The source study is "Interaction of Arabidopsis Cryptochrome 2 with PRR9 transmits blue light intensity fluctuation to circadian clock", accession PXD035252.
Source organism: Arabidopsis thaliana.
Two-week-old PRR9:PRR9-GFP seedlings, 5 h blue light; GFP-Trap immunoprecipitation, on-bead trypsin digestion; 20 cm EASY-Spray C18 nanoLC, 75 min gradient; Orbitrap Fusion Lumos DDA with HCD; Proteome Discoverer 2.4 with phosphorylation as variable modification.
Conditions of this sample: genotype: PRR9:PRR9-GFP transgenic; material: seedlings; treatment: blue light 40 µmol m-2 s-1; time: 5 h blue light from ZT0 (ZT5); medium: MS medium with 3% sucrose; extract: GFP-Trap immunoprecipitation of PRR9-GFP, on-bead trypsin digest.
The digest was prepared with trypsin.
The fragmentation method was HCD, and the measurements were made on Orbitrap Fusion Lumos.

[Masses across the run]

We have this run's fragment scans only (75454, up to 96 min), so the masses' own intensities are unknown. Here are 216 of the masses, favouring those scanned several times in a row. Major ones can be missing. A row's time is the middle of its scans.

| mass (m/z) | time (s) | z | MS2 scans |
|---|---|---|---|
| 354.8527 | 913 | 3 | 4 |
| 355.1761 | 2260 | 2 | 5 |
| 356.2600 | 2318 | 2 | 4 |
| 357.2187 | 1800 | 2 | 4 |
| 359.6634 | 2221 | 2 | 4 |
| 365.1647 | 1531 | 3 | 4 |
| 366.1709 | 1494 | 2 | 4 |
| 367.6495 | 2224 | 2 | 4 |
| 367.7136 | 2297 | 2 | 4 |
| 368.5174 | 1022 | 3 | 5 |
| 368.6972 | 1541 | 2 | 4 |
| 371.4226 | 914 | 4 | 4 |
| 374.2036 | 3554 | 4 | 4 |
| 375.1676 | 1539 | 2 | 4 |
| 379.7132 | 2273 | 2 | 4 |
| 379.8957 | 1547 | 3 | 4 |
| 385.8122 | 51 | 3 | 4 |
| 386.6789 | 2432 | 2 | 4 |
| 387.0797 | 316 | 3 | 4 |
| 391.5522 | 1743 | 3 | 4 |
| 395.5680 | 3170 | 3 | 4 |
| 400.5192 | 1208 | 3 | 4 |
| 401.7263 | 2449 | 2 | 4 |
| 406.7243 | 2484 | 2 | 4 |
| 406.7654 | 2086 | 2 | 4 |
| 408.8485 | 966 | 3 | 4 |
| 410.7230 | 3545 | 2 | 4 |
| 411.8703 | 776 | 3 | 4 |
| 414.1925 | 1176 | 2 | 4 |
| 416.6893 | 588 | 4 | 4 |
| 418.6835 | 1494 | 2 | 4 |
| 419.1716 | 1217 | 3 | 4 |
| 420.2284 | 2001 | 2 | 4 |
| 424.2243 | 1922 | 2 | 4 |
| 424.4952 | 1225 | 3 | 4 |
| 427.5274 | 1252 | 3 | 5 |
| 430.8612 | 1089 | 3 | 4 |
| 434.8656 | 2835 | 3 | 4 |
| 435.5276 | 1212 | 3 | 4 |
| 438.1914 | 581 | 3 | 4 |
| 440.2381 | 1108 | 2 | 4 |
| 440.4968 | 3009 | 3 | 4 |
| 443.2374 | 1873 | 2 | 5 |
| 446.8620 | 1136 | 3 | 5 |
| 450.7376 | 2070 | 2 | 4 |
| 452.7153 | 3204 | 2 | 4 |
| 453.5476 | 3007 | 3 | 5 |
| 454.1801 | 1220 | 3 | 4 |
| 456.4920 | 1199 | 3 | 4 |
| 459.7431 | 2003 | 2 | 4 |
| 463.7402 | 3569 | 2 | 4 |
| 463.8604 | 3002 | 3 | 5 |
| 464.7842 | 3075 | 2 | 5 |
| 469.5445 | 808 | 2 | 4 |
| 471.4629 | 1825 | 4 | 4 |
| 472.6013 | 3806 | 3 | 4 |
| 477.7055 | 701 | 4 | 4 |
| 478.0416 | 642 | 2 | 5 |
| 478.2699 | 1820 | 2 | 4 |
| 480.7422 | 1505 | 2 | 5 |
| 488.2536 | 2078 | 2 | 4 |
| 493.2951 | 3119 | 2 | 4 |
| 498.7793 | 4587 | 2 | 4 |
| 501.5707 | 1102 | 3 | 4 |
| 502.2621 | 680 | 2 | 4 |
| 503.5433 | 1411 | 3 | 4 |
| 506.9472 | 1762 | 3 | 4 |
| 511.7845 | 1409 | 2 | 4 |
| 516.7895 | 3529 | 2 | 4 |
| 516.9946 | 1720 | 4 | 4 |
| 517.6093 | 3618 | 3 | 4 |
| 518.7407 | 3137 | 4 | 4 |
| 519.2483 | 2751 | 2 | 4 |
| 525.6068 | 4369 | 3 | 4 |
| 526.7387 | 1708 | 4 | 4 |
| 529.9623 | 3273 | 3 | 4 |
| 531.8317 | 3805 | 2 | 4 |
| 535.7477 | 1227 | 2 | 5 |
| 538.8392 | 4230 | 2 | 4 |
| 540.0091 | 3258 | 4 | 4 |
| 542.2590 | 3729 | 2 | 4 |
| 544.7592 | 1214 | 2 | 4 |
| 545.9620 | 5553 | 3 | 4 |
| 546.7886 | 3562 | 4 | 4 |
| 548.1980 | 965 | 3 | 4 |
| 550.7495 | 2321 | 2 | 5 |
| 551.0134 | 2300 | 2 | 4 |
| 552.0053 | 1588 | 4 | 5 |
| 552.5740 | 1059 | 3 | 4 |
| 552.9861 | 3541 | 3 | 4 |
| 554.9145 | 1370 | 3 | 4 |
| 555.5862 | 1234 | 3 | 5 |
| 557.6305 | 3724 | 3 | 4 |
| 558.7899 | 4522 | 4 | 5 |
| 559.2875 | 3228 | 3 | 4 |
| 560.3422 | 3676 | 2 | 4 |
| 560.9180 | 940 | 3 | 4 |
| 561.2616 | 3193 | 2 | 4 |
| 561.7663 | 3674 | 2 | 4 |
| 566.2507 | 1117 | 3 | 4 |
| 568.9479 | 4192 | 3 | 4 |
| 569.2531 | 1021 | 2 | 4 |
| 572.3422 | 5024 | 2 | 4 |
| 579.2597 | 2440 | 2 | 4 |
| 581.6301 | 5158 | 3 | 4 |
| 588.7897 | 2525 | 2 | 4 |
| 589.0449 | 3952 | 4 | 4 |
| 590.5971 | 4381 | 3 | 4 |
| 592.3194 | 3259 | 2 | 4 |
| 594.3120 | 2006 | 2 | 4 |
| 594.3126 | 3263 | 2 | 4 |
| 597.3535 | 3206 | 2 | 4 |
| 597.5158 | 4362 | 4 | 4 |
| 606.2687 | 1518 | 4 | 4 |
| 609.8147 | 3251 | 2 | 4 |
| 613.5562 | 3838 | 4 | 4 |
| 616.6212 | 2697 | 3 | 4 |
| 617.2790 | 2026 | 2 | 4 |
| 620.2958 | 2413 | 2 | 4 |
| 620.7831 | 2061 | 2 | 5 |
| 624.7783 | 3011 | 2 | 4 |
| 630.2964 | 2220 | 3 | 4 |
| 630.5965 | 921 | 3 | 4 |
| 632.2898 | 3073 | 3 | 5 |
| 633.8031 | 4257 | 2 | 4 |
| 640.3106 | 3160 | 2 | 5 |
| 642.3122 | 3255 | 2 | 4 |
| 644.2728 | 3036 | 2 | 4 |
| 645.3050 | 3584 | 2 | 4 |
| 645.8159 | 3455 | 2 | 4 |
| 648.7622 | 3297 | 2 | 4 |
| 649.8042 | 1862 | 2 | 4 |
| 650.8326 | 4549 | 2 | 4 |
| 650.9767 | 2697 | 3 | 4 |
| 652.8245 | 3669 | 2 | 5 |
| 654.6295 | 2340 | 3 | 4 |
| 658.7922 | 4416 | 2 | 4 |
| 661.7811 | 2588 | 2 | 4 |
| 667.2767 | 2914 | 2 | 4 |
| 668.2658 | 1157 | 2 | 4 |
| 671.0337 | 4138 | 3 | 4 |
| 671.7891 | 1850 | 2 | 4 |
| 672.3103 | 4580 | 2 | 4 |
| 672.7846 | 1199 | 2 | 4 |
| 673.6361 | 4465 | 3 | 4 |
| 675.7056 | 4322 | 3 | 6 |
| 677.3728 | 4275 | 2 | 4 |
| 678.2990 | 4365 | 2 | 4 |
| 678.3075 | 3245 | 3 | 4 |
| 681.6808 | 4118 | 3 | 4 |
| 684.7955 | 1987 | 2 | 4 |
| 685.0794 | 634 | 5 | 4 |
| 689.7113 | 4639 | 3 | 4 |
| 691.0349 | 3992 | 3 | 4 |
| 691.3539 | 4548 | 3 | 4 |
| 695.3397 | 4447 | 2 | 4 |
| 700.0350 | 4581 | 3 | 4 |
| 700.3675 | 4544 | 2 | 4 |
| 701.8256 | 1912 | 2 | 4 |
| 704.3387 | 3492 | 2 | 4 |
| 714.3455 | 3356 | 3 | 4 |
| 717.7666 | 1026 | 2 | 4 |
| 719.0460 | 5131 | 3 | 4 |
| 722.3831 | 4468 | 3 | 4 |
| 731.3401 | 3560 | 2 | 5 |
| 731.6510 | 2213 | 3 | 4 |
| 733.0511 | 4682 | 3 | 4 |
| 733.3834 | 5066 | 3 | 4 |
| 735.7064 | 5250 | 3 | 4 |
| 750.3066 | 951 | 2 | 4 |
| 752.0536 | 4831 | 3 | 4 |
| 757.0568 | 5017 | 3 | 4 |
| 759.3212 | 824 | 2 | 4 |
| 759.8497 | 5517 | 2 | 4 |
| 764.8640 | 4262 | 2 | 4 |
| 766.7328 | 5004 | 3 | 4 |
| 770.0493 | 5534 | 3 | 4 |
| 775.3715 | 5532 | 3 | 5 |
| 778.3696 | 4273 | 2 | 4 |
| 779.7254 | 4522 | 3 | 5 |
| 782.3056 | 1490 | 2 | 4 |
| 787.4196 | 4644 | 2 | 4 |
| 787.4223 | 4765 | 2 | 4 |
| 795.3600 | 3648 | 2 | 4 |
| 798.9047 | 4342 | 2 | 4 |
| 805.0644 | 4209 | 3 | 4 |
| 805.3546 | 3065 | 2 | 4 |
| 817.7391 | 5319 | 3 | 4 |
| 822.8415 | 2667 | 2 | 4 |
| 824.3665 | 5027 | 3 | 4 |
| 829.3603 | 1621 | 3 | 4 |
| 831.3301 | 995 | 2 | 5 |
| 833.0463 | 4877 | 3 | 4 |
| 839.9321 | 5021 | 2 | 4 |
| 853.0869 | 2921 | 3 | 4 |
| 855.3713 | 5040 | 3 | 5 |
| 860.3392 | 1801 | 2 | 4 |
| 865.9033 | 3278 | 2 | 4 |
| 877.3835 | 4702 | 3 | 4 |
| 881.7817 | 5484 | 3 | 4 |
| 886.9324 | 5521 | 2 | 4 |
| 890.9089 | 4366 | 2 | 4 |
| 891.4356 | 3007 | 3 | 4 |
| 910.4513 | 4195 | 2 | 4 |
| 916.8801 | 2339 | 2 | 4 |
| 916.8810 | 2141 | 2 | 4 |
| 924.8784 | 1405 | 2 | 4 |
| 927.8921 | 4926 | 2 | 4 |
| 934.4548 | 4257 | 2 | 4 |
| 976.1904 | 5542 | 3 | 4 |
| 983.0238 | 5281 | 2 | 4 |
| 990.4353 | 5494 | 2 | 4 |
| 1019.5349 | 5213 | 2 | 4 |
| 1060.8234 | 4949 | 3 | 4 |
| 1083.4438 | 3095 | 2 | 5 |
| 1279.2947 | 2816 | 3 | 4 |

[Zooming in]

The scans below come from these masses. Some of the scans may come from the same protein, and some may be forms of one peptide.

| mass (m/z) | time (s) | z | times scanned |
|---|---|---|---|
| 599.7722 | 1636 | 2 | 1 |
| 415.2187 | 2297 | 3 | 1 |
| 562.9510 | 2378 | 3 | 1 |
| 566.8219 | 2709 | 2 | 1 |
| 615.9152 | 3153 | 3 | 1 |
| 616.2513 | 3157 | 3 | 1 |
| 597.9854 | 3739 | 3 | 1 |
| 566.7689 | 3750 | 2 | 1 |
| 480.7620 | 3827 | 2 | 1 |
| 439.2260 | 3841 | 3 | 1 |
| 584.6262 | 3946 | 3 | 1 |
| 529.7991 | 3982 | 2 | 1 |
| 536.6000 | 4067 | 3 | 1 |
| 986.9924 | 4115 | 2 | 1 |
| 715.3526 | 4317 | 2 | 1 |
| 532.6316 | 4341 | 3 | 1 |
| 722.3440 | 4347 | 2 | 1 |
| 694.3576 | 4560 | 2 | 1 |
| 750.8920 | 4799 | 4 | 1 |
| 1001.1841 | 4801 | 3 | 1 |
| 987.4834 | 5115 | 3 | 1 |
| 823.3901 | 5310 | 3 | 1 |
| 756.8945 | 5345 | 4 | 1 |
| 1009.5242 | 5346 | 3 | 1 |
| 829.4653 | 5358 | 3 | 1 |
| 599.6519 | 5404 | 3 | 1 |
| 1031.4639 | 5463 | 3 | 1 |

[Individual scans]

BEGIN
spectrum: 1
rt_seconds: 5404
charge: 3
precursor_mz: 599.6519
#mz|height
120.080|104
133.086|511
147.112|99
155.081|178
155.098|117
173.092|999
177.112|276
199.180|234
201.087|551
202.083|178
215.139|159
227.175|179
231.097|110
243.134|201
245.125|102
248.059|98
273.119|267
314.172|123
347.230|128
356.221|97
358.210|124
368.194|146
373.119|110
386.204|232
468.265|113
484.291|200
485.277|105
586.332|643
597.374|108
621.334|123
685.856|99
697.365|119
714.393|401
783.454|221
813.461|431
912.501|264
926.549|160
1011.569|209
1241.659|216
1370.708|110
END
Identified fragments: y(1) +K (147.112) | y(3) +SI (347.230) | y(4) +H (484.291) | y(5) +L (597.374) | y(6) +W (783.454) | y(7) +E (912.501) | y(8) +V (1011.569) | y(10) +TE (1241.659) | y(10)²⁺ (621.334) | y(11) +E (1370.708) | y(11)²⁺ (685.856) | b(2) +AE (201.087) | b(3) +I (314.172) | a(2) (173.092) | int. EIL (356.221)
Match: AEILETEVEWLHSIK
ID confidence: almost certain, 99%
Protein: L-arabinokinase (ARA1, O23461)

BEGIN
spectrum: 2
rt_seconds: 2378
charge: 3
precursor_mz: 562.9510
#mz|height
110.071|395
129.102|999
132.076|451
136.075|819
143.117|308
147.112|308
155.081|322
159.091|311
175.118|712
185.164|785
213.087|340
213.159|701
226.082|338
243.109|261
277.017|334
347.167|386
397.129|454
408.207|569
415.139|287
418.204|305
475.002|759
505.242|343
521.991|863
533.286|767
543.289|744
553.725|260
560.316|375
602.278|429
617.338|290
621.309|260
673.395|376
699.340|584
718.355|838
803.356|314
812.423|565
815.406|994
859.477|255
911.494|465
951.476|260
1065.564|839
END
Identified fragments: y(1) +R (175.118) | y(4) +KEQ (560.316) | y(5) +L (673.395) | y(6) +W (859.477) | y(8)²⁺ +PE (543.289) | b(6) (602.278) | b(7) +P (699.340) | imm. W (159.091)
Match: AATKDDPEWLKEQR
ID confidence: highly likely, 90%
Protein: Lysosomal Pro-X carboxypeptidase (At2g24280, A0A654EVN4)

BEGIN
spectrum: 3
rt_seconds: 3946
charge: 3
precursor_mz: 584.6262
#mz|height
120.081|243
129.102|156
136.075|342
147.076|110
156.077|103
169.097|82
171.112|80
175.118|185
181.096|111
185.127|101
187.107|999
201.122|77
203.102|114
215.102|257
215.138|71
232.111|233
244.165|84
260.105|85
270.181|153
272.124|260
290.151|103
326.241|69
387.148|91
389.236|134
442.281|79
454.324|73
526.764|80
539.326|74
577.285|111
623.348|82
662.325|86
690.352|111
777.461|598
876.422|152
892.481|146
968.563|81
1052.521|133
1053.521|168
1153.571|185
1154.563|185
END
Identified fragments: y(1) +R (175.118) | y(6) (777.461) | y(6)²⁺ (389.236) | y(7) +D (892.481) | y(8) +C(cam) (1052.521) | y(8)²⁺ (526.764) | y(9) +T (1153.571) | y(9)²⁺ (577.285) | b(2) +DV (215.102) | b(4) +DG (387.148) | a(2) (187.107) | int. LT (215.138) | int. GVL (270.181) | int. VDG (272.124) | imm. Y (136.075) | y(8)+i (1053.521)
Match: DVDGVLTC(cam)DPTIYKR
ID confidence: almost certain, 99%
Protein: Aspartokinase 1, chloroplastic (AK1, Q9LYU8)

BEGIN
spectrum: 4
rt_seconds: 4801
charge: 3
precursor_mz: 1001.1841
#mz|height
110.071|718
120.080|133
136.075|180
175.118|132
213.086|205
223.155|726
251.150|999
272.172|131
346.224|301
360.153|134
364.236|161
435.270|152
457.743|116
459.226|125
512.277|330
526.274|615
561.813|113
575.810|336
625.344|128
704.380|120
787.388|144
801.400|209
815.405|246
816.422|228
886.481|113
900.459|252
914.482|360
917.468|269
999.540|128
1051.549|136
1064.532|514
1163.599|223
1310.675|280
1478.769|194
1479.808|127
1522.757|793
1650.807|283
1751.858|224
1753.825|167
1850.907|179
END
Identified fragments: y(1) +R (175.118) | y(2) +P (272.172) | y(7) (816.422) | y(8) +T (917.468) | y(9) +F (1064.532) | y(10) +V (1163.599) | y(11) +F (1310.675) | y(13) +PD (1522.757) | y(15) +GA (1650.807) | y(16) +T (1751.858) | y(17) +V (1850.907) | b(2) +HL (251.150) | b(3) +I (364.236) | b(4) +A (435.270) | b(8) (815.405) | b(9) +V (914.482) | b(9)²⁺ (457.743) | b(10) +H (1051.549) | b(10)²⁺ (526.274) | b(11)²⁺ +V (575.810) | b(12)²⁺ +V (625.344) | b(14)²⁺ +TG (704.380) | b(15) +A (1478.769) | b(3)-H2O (346.224) | a(2) (223.155) | int. PD (213.086) | int. PDF (360.153) | int. PDFV (459.226) | imm. H (110.071) | imm. F (120.080)
Match: HLIAAGHDVHVVTGAPDFVFTSEIQSPR via the M+1 peak
ID confidence: almost certain, 99%
Protein: L-arabinokinase (ARA1, O23461)

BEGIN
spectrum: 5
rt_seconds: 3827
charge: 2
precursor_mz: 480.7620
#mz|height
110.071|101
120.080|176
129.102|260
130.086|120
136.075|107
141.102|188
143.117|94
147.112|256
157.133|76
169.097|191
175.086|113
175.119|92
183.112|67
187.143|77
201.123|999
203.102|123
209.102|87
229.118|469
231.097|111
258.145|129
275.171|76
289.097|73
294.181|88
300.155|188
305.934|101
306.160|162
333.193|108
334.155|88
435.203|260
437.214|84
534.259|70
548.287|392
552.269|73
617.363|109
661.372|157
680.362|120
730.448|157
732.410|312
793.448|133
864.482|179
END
Identified fragments: y(1) +K (147.112) | y(2) +Q (275.171) | y(3) +C(cam) (435.203) | y(4) +L (548.287) | y(5) +I (661.372) | y(6) +A (732.410) | b(2) +DL (229.118) | b(3) +A (300.155) | y(1)-H2O (129.102) | y(1)-NH3 (130.086) | y(2)-NH3 (258.145) | a(2) (201.123) | int. C(cam)Q (289.097)
Match: DLAILC(cam)QK
ID confidence: almost certain, 99%
Protein: L-arabinokinase (ARA1, O23461)

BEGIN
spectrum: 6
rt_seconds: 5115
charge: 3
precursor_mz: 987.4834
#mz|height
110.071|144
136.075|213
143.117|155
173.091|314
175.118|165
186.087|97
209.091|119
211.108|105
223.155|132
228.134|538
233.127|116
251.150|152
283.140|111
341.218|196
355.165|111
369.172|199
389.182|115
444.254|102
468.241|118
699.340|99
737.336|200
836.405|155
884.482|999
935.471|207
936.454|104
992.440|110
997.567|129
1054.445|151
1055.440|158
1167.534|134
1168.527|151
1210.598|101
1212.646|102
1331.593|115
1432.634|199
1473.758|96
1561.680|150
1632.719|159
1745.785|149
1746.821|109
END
Identified fragments: y(1) +R (175.118) | y(7) (884.482) | y(8) +I (997.567) | y(10) +NT (1212.646) | b(2) +HI (251.150) | b(6) (737.336) | b(6)²⁺ (369.172) | b(7) +V (836.405) | b(8) +V (935.471) | b(8)²⁺ (468.241) | b(10) +FQ (1210.598) | a(2) (223.155) | imm. H (110.071) | imm. Y (136.075)
Match: HIFDSHVVFQYNC(cam)TNTIPEQLLER
ID confidence: highly likely, 90%
Protein: Coatomer subunit gamma (At4g34450, Q0WW26)

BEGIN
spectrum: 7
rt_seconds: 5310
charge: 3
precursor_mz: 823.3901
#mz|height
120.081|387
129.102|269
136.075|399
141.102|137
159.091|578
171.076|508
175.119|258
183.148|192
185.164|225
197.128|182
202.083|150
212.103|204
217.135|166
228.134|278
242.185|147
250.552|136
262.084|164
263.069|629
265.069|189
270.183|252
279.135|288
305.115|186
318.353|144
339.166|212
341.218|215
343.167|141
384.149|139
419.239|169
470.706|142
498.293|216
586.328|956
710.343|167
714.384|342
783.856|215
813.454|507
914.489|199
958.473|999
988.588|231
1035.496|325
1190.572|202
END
Identified fragments: nothing assigned
Match: not identified

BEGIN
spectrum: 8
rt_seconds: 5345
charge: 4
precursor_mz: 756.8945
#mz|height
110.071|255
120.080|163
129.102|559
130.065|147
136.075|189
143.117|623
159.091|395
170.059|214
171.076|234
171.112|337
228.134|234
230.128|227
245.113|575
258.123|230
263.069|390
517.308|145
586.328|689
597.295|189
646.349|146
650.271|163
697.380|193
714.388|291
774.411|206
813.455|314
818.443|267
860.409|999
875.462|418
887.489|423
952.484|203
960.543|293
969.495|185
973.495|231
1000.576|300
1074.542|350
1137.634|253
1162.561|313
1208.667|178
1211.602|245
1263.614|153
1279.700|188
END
Identified fragments: y(5) (517.308) | y(6) +E (646.349) | y(7) +Q (774.411) | y(8) +L (887.489) | y(9) +I (1000.576) | y(10) +H (1137.634) | y(11) +A (1208.667) | y(12) +A (1279.700) | y(16)²⁺ (818.443) | y(17)²⁺ +N (875.462) | y(24)²⁺ (1263.614) | b(2) +AV (171.112) | b(11) (1162.561) | a(2) (143.117) | int. GGI (228.134) | imm. H (110.071) | imm. Y (136.075)
Match: AVSLKPC(cam)YEGGINGGEIAAHILQETAIGR
ID confidence: highly likely, 90%
Protein: L-arabinokinase (ARA1, O23461)
Looks chimeric with: WAIENLADKGDTIYIIHTLPLSGDESR/4 at m/z 757.64, with b(2) (258.123) | y(6) (650.271) | y(8) (860.409) | y(9) (973.495) | y(10) (1074.542) | y(11) (1211.602)

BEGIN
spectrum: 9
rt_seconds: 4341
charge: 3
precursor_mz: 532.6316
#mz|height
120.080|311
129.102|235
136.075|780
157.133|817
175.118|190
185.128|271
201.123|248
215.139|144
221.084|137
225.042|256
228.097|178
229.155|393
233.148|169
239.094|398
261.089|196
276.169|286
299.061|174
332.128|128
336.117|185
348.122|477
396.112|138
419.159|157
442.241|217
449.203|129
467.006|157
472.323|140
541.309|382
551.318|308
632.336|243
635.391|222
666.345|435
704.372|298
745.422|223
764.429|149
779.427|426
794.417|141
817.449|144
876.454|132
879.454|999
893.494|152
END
Identified fragments: y(5) (551.318) | y(6) +D (666.345) | y(7) +I (779.427) | b(4) (442.241) | b(5) +V (541.309) | b(6) +Y (704.372) | b(7) +I (817.449) | y(1)-H2O (129.102) | y(2)-NH3 (201.123) | int. DYG (336.117) | int. IDYG (449.203) | imm. Y (136.075)
Match: KANQVYIIDYGLAK
ID confidence: highly likely, 90%
Protein: Casein kinase 1-like protein 13 (CKL13, Q5XF24) (or a close relative)

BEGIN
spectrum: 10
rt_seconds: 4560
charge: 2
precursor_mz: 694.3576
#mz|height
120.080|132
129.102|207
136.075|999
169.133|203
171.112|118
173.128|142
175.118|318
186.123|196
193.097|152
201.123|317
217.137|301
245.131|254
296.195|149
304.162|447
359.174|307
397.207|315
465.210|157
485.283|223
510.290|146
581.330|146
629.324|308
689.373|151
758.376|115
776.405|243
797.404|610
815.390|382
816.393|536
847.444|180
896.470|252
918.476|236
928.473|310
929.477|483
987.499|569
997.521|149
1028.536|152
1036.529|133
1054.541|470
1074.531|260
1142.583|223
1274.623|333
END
Identified fragments: y(3) +SYK (397.207) | y(4) +L (510.290) | y(5) +A (581.330) | y(7) +SE (797.404) | y(8) +V (896.470) | y(9) +T (997.521) | y(10) +G (1054.541) | y(12) +GY (1274.623) | b(2) +IG (171.112) | y(1)-H2O (129.102) | y(10)-H2O (1036.529) | imm. Y (136.075)
Match: IGYGTVSEALSYK
ID confidence: almost certain, 99%
Protein: L-arabinokinase (ARA1, O23461)
Looks chimeric with: IMNVLGEPIDER/2 at m/z 693.36, with y(1) (175.118) | b(2) (245.131) | y(2) (304.162) | b(3) (359.174) | y(5) (629.324) | y(7) (815.390) | y(8) (928.473)

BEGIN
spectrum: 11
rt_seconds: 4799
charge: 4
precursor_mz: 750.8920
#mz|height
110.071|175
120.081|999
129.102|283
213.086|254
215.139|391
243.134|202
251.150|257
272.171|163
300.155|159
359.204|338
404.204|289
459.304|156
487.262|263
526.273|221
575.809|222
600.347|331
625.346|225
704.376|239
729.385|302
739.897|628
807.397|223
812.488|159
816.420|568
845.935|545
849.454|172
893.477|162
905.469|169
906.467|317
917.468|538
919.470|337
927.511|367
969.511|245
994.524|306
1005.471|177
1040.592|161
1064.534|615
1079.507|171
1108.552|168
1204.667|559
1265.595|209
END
Identified fragments: y(2) +PR (272.171) | y(3) +S (359.204) | y(4) +Q (487.262) | y(5) +I (600.347) | y(6) +E (729.385) | y(7) +S (816.420) | y(8) +T (917.468) | y(9) +F (1064.534) | b(2) +HL (251.150) | b(10)²⁺ (526.273) | b(11)²⁺ +V (575.809) | b(12)²⁺ +V (625.346) | b(14)²⁺ +TG (704.376) | b(15)²⁺ +A (739.897) | b(17)²⁺ +PD (845.935) | b(18)²⁺ +F (919.470) | int. PD (213.086) | imm. H (110.071) | imm. F (120.081)
Match: HLIAAGHDVHVVTGAPDFVFTSEIQSPR
ID confidence: almost certain, 99%
Protein: L-arabinokinase (ARA1, O23461)
Looks chimeric with: LEGAGSEAGTLWDDGAFDGVRK/3 at m/z 751.03, with b(2) (243.134) | b(3) (300.155) | y(4) (459.304) | y(8) (849.454) | y(10) (1079.507) | y(11) (1265.595)

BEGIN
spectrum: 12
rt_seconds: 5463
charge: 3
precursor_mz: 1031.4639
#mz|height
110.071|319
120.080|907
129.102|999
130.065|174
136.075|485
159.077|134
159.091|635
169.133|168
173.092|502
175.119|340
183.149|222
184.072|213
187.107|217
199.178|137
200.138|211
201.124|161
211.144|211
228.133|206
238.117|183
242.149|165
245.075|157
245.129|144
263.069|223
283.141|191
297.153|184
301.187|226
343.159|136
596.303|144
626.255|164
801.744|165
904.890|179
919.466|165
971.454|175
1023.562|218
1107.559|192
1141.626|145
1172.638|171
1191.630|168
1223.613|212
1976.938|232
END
Identified fragments: nothing assigned
Match: no reliable match

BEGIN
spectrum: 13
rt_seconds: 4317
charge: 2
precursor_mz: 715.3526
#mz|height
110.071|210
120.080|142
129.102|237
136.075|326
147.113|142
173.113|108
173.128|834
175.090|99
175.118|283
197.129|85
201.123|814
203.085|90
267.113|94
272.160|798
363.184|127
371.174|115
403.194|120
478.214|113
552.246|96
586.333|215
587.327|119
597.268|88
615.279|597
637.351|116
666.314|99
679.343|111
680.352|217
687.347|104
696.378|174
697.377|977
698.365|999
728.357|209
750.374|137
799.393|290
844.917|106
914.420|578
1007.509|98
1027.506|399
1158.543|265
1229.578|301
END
Identified fragments: y(1) +K (147.113) | y(3) +SE (363.184) | y(4) +D (478.214) | y(6) +IH (728.357) | y(7) +A (799.393) | y(8) +D (914.420) | y(9) +L (1027.506) | y(10) +M (1158.543) | y(11) +A (1229.578) | b(2) +SL (201.123) | b(3) +A (272.160) | y(1)-H2O (129.102) | y(5)-H2O (597.268) | a(2) (173.128) | int. AM-CO (175.090) | int. AM (203.085) | imm. H (110.071)
Match: SLAMLDAIHDSEK
ID confidence: almost certain, 99%
Protein: L-arabinokinase (ARA1, O23461)

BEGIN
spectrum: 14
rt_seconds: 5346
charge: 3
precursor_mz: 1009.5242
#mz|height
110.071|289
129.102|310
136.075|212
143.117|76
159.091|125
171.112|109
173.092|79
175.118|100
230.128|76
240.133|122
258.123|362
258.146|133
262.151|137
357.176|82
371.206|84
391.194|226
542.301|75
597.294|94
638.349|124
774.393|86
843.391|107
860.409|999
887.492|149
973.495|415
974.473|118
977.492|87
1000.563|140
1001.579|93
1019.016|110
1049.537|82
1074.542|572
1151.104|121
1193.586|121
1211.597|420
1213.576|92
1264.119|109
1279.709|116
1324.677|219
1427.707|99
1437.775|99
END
Identified fragments: y(1) +R (175.118) | y(8) (887.492) | y(12) (1279.709) | b(2) +AV (171.112) | b(3) +S (258.146) | b(3)-H2O (240.133) | a(2) (143.117) | int. EGGI (357.176) | imm. H (110.071) | imm. Y (136.075)
Match: AVSLKPC(cam)YEGGINGGEIAAHILQETAIGR via the M+2 peak
ID confidence: less likely, 30%
Also possible: AVSLKPC(cam)YEGGIN(deam)GGEIAAHILQETAIGR via the M+1 peak (less likely, 30%)
Protein: L-arabinokinase (ARA1, O23461), if the peptide is right

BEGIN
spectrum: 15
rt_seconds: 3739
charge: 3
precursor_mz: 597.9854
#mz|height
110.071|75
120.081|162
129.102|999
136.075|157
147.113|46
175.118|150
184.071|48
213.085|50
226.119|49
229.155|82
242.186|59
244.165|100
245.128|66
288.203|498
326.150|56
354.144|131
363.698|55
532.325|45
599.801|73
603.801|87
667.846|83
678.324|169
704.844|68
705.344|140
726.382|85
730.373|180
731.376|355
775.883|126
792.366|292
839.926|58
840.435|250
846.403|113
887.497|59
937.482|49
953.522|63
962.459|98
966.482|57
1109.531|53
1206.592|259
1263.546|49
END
Identified fragments: y(1) +R (175.118) | y(2) +L (288.203) | y(6) (678.324) | y(7) +N (792.366) | y(10) +FGI (1109.531) | y(11) +P (1206.592) | y(11)²⁺ (603.801) | y(12)²⁺ +K (667.846) | y(14)²⁺ +TD (775.883) | y(15)²⁺ +K (839.926) | b(2) +IK (242.186) | b(8) (887.497) | imm. F (120.081)
Match: IKTDKPFGINGSMDLR
ID confidence: almost certain, 99%
Protein: Photosystem II 10 kDa polypeptide, chloroplastic (PSBR, P27202)

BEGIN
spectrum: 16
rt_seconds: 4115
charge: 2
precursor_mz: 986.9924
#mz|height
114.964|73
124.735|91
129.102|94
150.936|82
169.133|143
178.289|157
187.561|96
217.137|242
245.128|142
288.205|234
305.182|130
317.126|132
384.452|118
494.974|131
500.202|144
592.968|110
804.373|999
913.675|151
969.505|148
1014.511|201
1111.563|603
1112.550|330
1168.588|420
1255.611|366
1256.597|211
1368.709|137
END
Identified fragments: y(3) +SAK (305.182) | y(8) (804.373) | y(10) +PL (1014.511) | y(11) +P (1111.563) | y(13) +SG (1255.611) | y(14) +L (1368.709) | b(2) +LM (245.128) | b(12) (1168.588) | y(1)-H2O (129.102) | a(2) (217.137) | int. MGQ (317.126) | int. PTDAD (500.202)
Match: LMGQSSLSGPPLPTDADSAK via the M+1 peak
ID confidence: highly likely, 90%
Protein: Protein KTI12 homolog (KTI12, Q9LMH0)

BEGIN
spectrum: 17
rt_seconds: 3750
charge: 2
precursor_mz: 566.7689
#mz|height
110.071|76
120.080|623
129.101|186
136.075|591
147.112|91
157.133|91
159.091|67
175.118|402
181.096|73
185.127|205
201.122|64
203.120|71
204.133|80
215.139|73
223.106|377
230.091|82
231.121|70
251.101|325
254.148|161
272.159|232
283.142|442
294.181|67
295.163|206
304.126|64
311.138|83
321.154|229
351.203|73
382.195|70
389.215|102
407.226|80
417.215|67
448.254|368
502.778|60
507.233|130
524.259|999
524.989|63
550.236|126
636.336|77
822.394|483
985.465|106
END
Identified fragments: y(1) +K (147.112) | y(2) +G (204.133) | y(3) +F (351.203) | y(4) +P (448.254) | y(6) +ST (636.336) | y(8) +GE (822.394) | y(9) +Y (985.465) | b(2) +FY (311.138) | y(1)-H2O (129.101) | a(2) (283.142) | imm. F (120.080) | imm. Y (136.075)
Match: FYGESTPFGK
ID confidence: almost certain, 99%
Protein: Lysosomal Pro-X carboxypeptidase (At2g24280, A0A654EVN4)

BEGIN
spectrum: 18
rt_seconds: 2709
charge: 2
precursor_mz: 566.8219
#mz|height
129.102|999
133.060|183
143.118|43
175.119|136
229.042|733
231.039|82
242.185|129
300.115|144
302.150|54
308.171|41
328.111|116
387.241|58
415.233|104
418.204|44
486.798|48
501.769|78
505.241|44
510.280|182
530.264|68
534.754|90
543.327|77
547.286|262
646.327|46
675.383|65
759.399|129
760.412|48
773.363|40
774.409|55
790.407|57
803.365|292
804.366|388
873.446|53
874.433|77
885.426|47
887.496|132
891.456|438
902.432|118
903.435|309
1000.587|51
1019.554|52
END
Compared with scan 15, the neutral mass is about 659.31 Da lighter. The peaks in common include that scan's b(2) and b(8). Moved by the same mass, divided by the ion's charge: scan 15's y(7) to 133.060 (y(1) here), y(11) to 547.286 (y(5) here), y(15)²⁺ to 510.280 (y(9)²⁺ here).
Identified fragments: y(1) +N (133.060) | y(5) (547.286) | y(6) +K (675.383) | y(7) +D (790.407) | y(8) +T (891.456) | y(9) +K (1019.554) | y(9)²⁺ (510.280) | b(2) +IK (242.185) | b(8) (887.496) | b(9) +I (1000.587) | y(5)-NH3 (530.264) | y(8)-H2O (873.446) | y(8)-NH3 (874.433) | y(9)-NH3²⁺ (501.769) | int. PFG (302.150) | int. PFGI (415.233)
Match: IKTDKPFGIN
ID confidence: almost certain, 99%
Protein: Photosystem II 10 kDa polypeptide, chloroplastic (PSBR, P27202)

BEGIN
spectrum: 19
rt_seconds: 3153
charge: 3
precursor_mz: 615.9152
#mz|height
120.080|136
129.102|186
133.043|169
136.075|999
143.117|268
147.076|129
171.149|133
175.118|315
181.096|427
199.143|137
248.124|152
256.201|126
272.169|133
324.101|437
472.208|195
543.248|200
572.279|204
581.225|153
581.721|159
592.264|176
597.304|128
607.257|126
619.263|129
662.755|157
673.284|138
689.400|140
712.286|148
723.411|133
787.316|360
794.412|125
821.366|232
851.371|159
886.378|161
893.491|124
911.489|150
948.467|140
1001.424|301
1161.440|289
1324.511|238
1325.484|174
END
Identified fragments: y(1) +R (175.118) | y(3) +HC(cam) (472.208) | y(4) +A (543.248) | y(6) +DE (787.316) | y(7) +V (886.378) | y(8) +D (1001.424) | y(9) +C(cam) (1161.440) | y(9)²⁺ (581.225) | y(10) +Y (1324.511) | y(10)²⁺ (662.755) | y(11)²⁺ +V (712.286) | b(2) +YC(cam) (324.101) | int. VV-CO (171.149) | int. VV (199.143) | imm. C(cam) (133.043) | imm. Y (136.075)
Match: YC(cam)VVYC(cam)DVDEAHC(cam)R
ID confidence: almost certain, 99%
Protein: Protein KTI12 homolog (KTI12, Q9LMH0)

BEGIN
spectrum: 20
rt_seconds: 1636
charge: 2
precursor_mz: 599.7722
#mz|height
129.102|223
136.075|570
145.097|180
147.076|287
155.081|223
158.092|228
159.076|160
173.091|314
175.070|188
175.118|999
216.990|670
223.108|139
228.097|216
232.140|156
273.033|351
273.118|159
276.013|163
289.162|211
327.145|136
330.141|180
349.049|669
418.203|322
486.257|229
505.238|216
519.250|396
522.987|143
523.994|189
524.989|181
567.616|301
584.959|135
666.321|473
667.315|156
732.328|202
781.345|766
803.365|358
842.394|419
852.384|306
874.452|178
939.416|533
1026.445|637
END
Identified fragments: y(1) +R (175.118) | y(2) +N (289.162) | y(3) +E (418.203) | y(4) +T (519.250) | y(5) +F (666.321) | y(7) +AD (852.384) | y(8) +S (939.416) | y(9) +S (1026.445) | b(2) +AT (173.091) | b(8) (781.345) | y(1)-NH3 (158.092) | b(2)-H2O (155.081) | a(2) (145.097) | int. SS-CO (147.076) | int. SA (159.076) | int. SS (175.070)
Match: ATSSADFTENR
ID confidence: almost certain, 99%
Protein: Casein kinase 1-like protein 13 (CKL13, Q5XF24) (or a close relative)

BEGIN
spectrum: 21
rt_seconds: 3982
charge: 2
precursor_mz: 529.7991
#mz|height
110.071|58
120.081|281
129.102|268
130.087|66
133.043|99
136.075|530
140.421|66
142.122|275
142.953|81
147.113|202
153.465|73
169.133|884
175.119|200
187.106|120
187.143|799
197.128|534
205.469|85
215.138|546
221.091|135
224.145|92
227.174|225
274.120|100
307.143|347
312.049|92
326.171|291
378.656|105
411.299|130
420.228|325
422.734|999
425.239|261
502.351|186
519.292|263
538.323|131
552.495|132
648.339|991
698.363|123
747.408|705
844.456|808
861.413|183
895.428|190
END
Identified fragments: y(1) +K (147.113) | y(2) +C(cam) (307.143) | y(3) +L (420.228) | y(4) +V (519.292) | y(5) +E (648.339) | y(6) +V (747.408) | y(7) +P (844.456) | y(7)²⁺ (422.734) | b(2) +LT (215.138) | y(1)-H2O (129.102) | y(1)-NH3 (130.087) | b(2)-H2O (197.128) | a(2) (187.143) | int. LC(cam) (274.120) | int. PVE (326.171) | int. PVEV (425.239) | int. PVEVL (538.323) | imm. C(cam) (133.043)
Match: LTPVEVLC(cam)K
ID confidence: almost certain, 99%
Protein: Casein kinase 1-like protein 13 (CKL13, Q5XF24) (or a close relative)

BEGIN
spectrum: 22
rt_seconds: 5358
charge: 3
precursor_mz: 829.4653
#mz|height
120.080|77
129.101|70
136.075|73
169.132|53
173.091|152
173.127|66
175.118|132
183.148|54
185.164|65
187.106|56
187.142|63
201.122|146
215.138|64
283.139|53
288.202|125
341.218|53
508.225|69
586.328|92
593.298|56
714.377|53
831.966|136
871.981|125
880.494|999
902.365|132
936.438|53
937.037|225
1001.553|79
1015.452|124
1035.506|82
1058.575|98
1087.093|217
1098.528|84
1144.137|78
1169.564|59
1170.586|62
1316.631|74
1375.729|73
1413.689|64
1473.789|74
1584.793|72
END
Identified fragments: y(1) +R (175.118) | y(2) +L (288.202) | y(14)²⁺ (831.966) | y(15)²⁺ +P (880.494) | y(16)²⁺ +L (937.037) | y(17)²⁺ +E (1001.553) | y(18)²⁺ +N (1058.575) | y(19)²⁺ +G (1087.093) | b(2) +VT (201.122) | y(15)-NH3²⁺ (871.981) | a(2) (173.127) | int. TL-CO (187.142) | int. TL (215.138)
Match: VTLGNELPPIEIC(cam)RPIGLPELR
ID confidence: highly likely, 90%
Protein: Protein KTI12 homolog (KTI12, Q9LMH0)

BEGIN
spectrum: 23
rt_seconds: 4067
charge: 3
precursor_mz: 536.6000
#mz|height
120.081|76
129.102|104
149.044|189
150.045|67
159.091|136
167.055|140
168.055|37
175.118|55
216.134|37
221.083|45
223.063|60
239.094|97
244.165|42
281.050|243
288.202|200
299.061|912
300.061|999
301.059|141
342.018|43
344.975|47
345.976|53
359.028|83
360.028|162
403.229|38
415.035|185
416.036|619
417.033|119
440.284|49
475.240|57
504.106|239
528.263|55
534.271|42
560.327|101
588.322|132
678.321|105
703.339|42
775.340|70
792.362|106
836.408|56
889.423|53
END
Identified fragments: y(1) +R (175.118) | y(2) +L (288.202) | y(3) +D (403.229) | y(4) +M (534.271) | y(6) +GS (678.321) | y(7) +N (792.362) | b(6) (703.339) | y(7)-NH3 (775.340) | imm. F (120.081)
Match: (cam)-TDKPFGINGSMDLR
ID confidence: less likely, 30%
Protein: Photosystem II 10 kDa polypeptide, chloroplastic (PSBR, P27202), if the peptide is right

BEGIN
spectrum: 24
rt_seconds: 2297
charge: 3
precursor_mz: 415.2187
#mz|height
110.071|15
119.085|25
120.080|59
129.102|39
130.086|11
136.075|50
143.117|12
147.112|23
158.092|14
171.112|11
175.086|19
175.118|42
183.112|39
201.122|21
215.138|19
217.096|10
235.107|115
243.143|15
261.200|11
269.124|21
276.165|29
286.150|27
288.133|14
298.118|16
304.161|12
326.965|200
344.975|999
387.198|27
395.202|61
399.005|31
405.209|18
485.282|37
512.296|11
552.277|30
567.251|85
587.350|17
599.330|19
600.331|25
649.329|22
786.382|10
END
Identified fragments: y(1) +R (175.118) | y(2) +T (276.165) | y(3) +E (405.209) | y(4) +F (552.277) | y(5) +P (649.329) | y(1)-NH3 (158.092) | y(3)-H2O (387.198) | imm. H (110.071) | imm. F (120.080)
Match: SKHELPFETR
ID confidence: highly likely, 90%
Protein: Lysosomal Pro-X carboxypeptidase (At2g24280, A0A654EVN4)

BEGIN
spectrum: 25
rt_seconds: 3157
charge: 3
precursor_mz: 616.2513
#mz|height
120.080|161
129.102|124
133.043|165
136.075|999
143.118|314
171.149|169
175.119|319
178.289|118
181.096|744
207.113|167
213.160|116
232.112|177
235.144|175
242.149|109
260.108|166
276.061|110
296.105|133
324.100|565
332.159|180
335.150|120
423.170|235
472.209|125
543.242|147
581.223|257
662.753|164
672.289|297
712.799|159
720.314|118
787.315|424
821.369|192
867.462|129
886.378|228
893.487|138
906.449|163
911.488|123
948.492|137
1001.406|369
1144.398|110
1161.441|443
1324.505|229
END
Identified fragments: y(1) +R (175.119) | y(2) +C(cam) (335.150) | y(3) +H (472.209) | y(4) +A (543.242) | y(5) +E (672.289) | y(6) +D (787.315) | y(7) +V (886.378) | y(8) +D (1001.406) | y(9) +C(cam) (1161.441) | y(9)²⁺ (581.223) | y(10) +Y (1324.505) | y(10)²⁺ (662.753) | b(2) +YC(cam) (324.100) | b(3) +V (423.170) | y(9)-NH3 (1144.398) | a(2) (296.105) | int. C(cam)V-CO (232.112) | int. C(cam)V (260.108) | imm. C(cam) (133.043) | imm. Y (136.075)
Match: YC(cam)VVYC(cam)DVDEAHC(cam)R via the M+1 peak
ID confidence: almost certain, 99%
Protein: Protein KTI12 homolog (KTI12, Q9LMH0)

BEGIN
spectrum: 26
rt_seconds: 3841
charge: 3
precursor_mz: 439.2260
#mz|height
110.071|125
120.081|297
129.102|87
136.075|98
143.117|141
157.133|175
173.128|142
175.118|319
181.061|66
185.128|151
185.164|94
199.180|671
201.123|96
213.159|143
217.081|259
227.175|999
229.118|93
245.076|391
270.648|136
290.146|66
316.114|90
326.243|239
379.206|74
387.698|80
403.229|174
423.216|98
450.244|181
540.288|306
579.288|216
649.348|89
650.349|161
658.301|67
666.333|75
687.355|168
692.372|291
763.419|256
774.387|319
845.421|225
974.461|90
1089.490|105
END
Identified fragments: y(1) +R (175.118) | y(2) +D (290.146) | y(3) +L (403.229) | y(4) +H (540.288) | y(4)²⁺ (270.648) | y(5) +F (687.355) | y(6) +S (774.387) | y(6)²⁺ (387.698) | y(7) +A (845.421) | y(7)²⁺ (423.216) | y(8) +E (974.461) | y(9) +D (1089.490) | b(2) +II (227.175) | a(2) (199.180) | int. ID-CO (201.123) | int. DE-CO (217.081) | int. ID (229.118) | int. DE (245.076) | int. DEA (316.114) | imm. H (110.071) | imm. F (120.081)
Match: IIDEASFHLDR
ID confidence: almost certain, 99%
Protein: Protein KTI12 homolog (KTI12, Q9LMH0)

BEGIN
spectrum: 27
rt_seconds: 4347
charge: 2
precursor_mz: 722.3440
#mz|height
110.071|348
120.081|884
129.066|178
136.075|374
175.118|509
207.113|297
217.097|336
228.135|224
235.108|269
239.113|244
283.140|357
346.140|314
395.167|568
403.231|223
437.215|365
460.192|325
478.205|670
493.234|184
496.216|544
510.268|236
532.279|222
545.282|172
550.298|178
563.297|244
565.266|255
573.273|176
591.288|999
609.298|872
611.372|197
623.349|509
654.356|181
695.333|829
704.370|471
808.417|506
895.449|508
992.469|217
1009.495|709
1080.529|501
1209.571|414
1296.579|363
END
Identified fragments: y(1) +R (175.118) | y(3) +LD (403.231) | y(5) +YE (695.333) | y(6) +L (808.417) | y(7) +S (895.449) | y(8) +N (1009.495) | y(9) +A (1080.529) | y(10) +E (1209.571) | b(2) +FS (235.108) | y(8)-NH3 (992.469) | b(2)-H2O (217.097) | b(3)-H2O (346.140) | a(2) (207.113) | imm. F (120.081) | imm. Y (136.075)
Match: FSEANSLYELDR
ID confidence: almost certain, 99%
Protein: Protein KTI12 homolog (KTI12, Q9LMH0)

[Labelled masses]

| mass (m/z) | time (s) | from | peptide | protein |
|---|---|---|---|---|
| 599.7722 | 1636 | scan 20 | ATSSADFTENR | CKL13 (or a close relative) |
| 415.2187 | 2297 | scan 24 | SKHELPFETR | Lysosomal Pro-X carboxypeptidase (A0A654EVN4) |
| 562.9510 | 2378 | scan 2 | AATKDDPEWLKEQR | Lysosomal Pro-X carboxypeptidase (A0A654EVN4) |
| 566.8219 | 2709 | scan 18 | IKTDKPFGIN | PSBR |
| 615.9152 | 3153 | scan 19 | YC(cam)VVYC(cam)DVDEAHC(cam)R | KTI12 |
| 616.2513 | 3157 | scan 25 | YC(cam)VVYC(cam)DVDEAHC(cam)R via the M+1 peak | KTI12 |
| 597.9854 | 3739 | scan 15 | IKTDKPFGINGSMDLR | PSBR |
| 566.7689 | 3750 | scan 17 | FYGESTPFGK | Lysosomal Pro-X carboxypeptidase (A0A654EVN4) |
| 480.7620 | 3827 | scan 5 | DLAILC(cam)QK | ARA1 |
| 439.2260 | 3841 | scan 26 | IIDEASFHLDR | KTI12 |
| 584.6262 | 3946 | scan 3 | DVDGVLTC(cam)DPTIYKR | AK1 |
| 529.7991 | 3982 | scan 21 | LTPVEVLC(cam)K | CKL13 (or a close relative) |
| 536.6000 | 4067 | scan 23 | (cam)-TDKPFGINGSMDLR (only a guess) | PSBR, if the peptide is right |
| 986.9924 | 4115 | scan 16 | LMGQSSLSGPPLPTDADSAK via the M+1 peak | KTI12 |
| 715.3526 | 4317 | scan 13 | SLAMLDAIHDSEK | ARA1 |
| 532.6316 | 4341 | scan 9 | KANQVYIIDYGLAK | CKL13 (or a close relative) |
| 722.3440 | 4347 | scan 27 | FSEANSLYELDR | KTI12 |
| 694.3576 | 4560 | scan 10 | IGYGTVSEALSYK | ARA1 |
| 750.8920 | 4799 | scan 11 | HLIAAGHDVHVVTGAPDFVFTSEIQSPR | ARA1 |
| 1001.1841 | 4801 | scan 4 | HLIAAGHDVHVVTGAPDFVFTSEIQSPR via the M+1 peak | ARA1 |
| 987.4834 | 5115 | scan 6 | HIFDSHVVFQYNC(cam)TNTIPEQLLER | At4g34450 |
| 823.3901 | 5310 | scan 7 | not assigned | - |
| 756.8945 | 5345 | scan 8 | AVSLKPC(cam)YEGGINGGEIAAHILQETAIGR | ARA1 |
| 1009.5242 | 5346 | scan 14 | AVSLKPC(cam)YEGGINGGEIAAHILQETAIGR via the M+2 peak (only a guess) | ARA1, if the peptide is right |
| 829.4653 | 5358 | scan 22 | VTLGNELPPIEIC(cam)RPIGLPELR | KTI12 |
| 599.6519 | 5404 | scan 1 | AEILETEVEWLHSIK | ARA1 |
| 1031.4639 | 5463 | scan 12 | not assigned | - |

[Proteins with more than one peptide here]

- Scans 1, 4, 5, 8, 10, 11 and 13: 6 peptides of L-arabinokinase (ARA1, O23461). These scans cover residues 89-116, 154-168, 338-350, 397-425, 514-526 and 724-731 of its 1039 residues. Scan 14 may belong here too.
- Scans 2, 17 and 24: 3 peptides of Lysosomal Pro-X carboxypeptidase (At2g24280, A0A654EVN4). These scans cover residues 40-49, 123-132 and 459-472 of its 494 residues.
- Scans 9, 20 and 21: 3 peptides of Casein kinase 1-like protein 13 (CKL13, Q5XF24). These scans cover residues 141-154, 234-242 and 403-413 of its 468 residues. Each could also come from a close relative.
- Scans 15 and 18: 2 peptides of Photosystem II 10 kDa polypeptide, chloroplastic (PSBR, P27202). These scans cover residues 47-62 of its 140 residues. Scan 23 may belong here too.
- Scans 16, 19, 22, 25, 26 and 27: 5 peptides of Protein KTI12 homolog (KTI12, Q9LMH0). These scans cover residues 36-46, 103-116, 204-215, 237-258 and 267-286 of its 302 residues.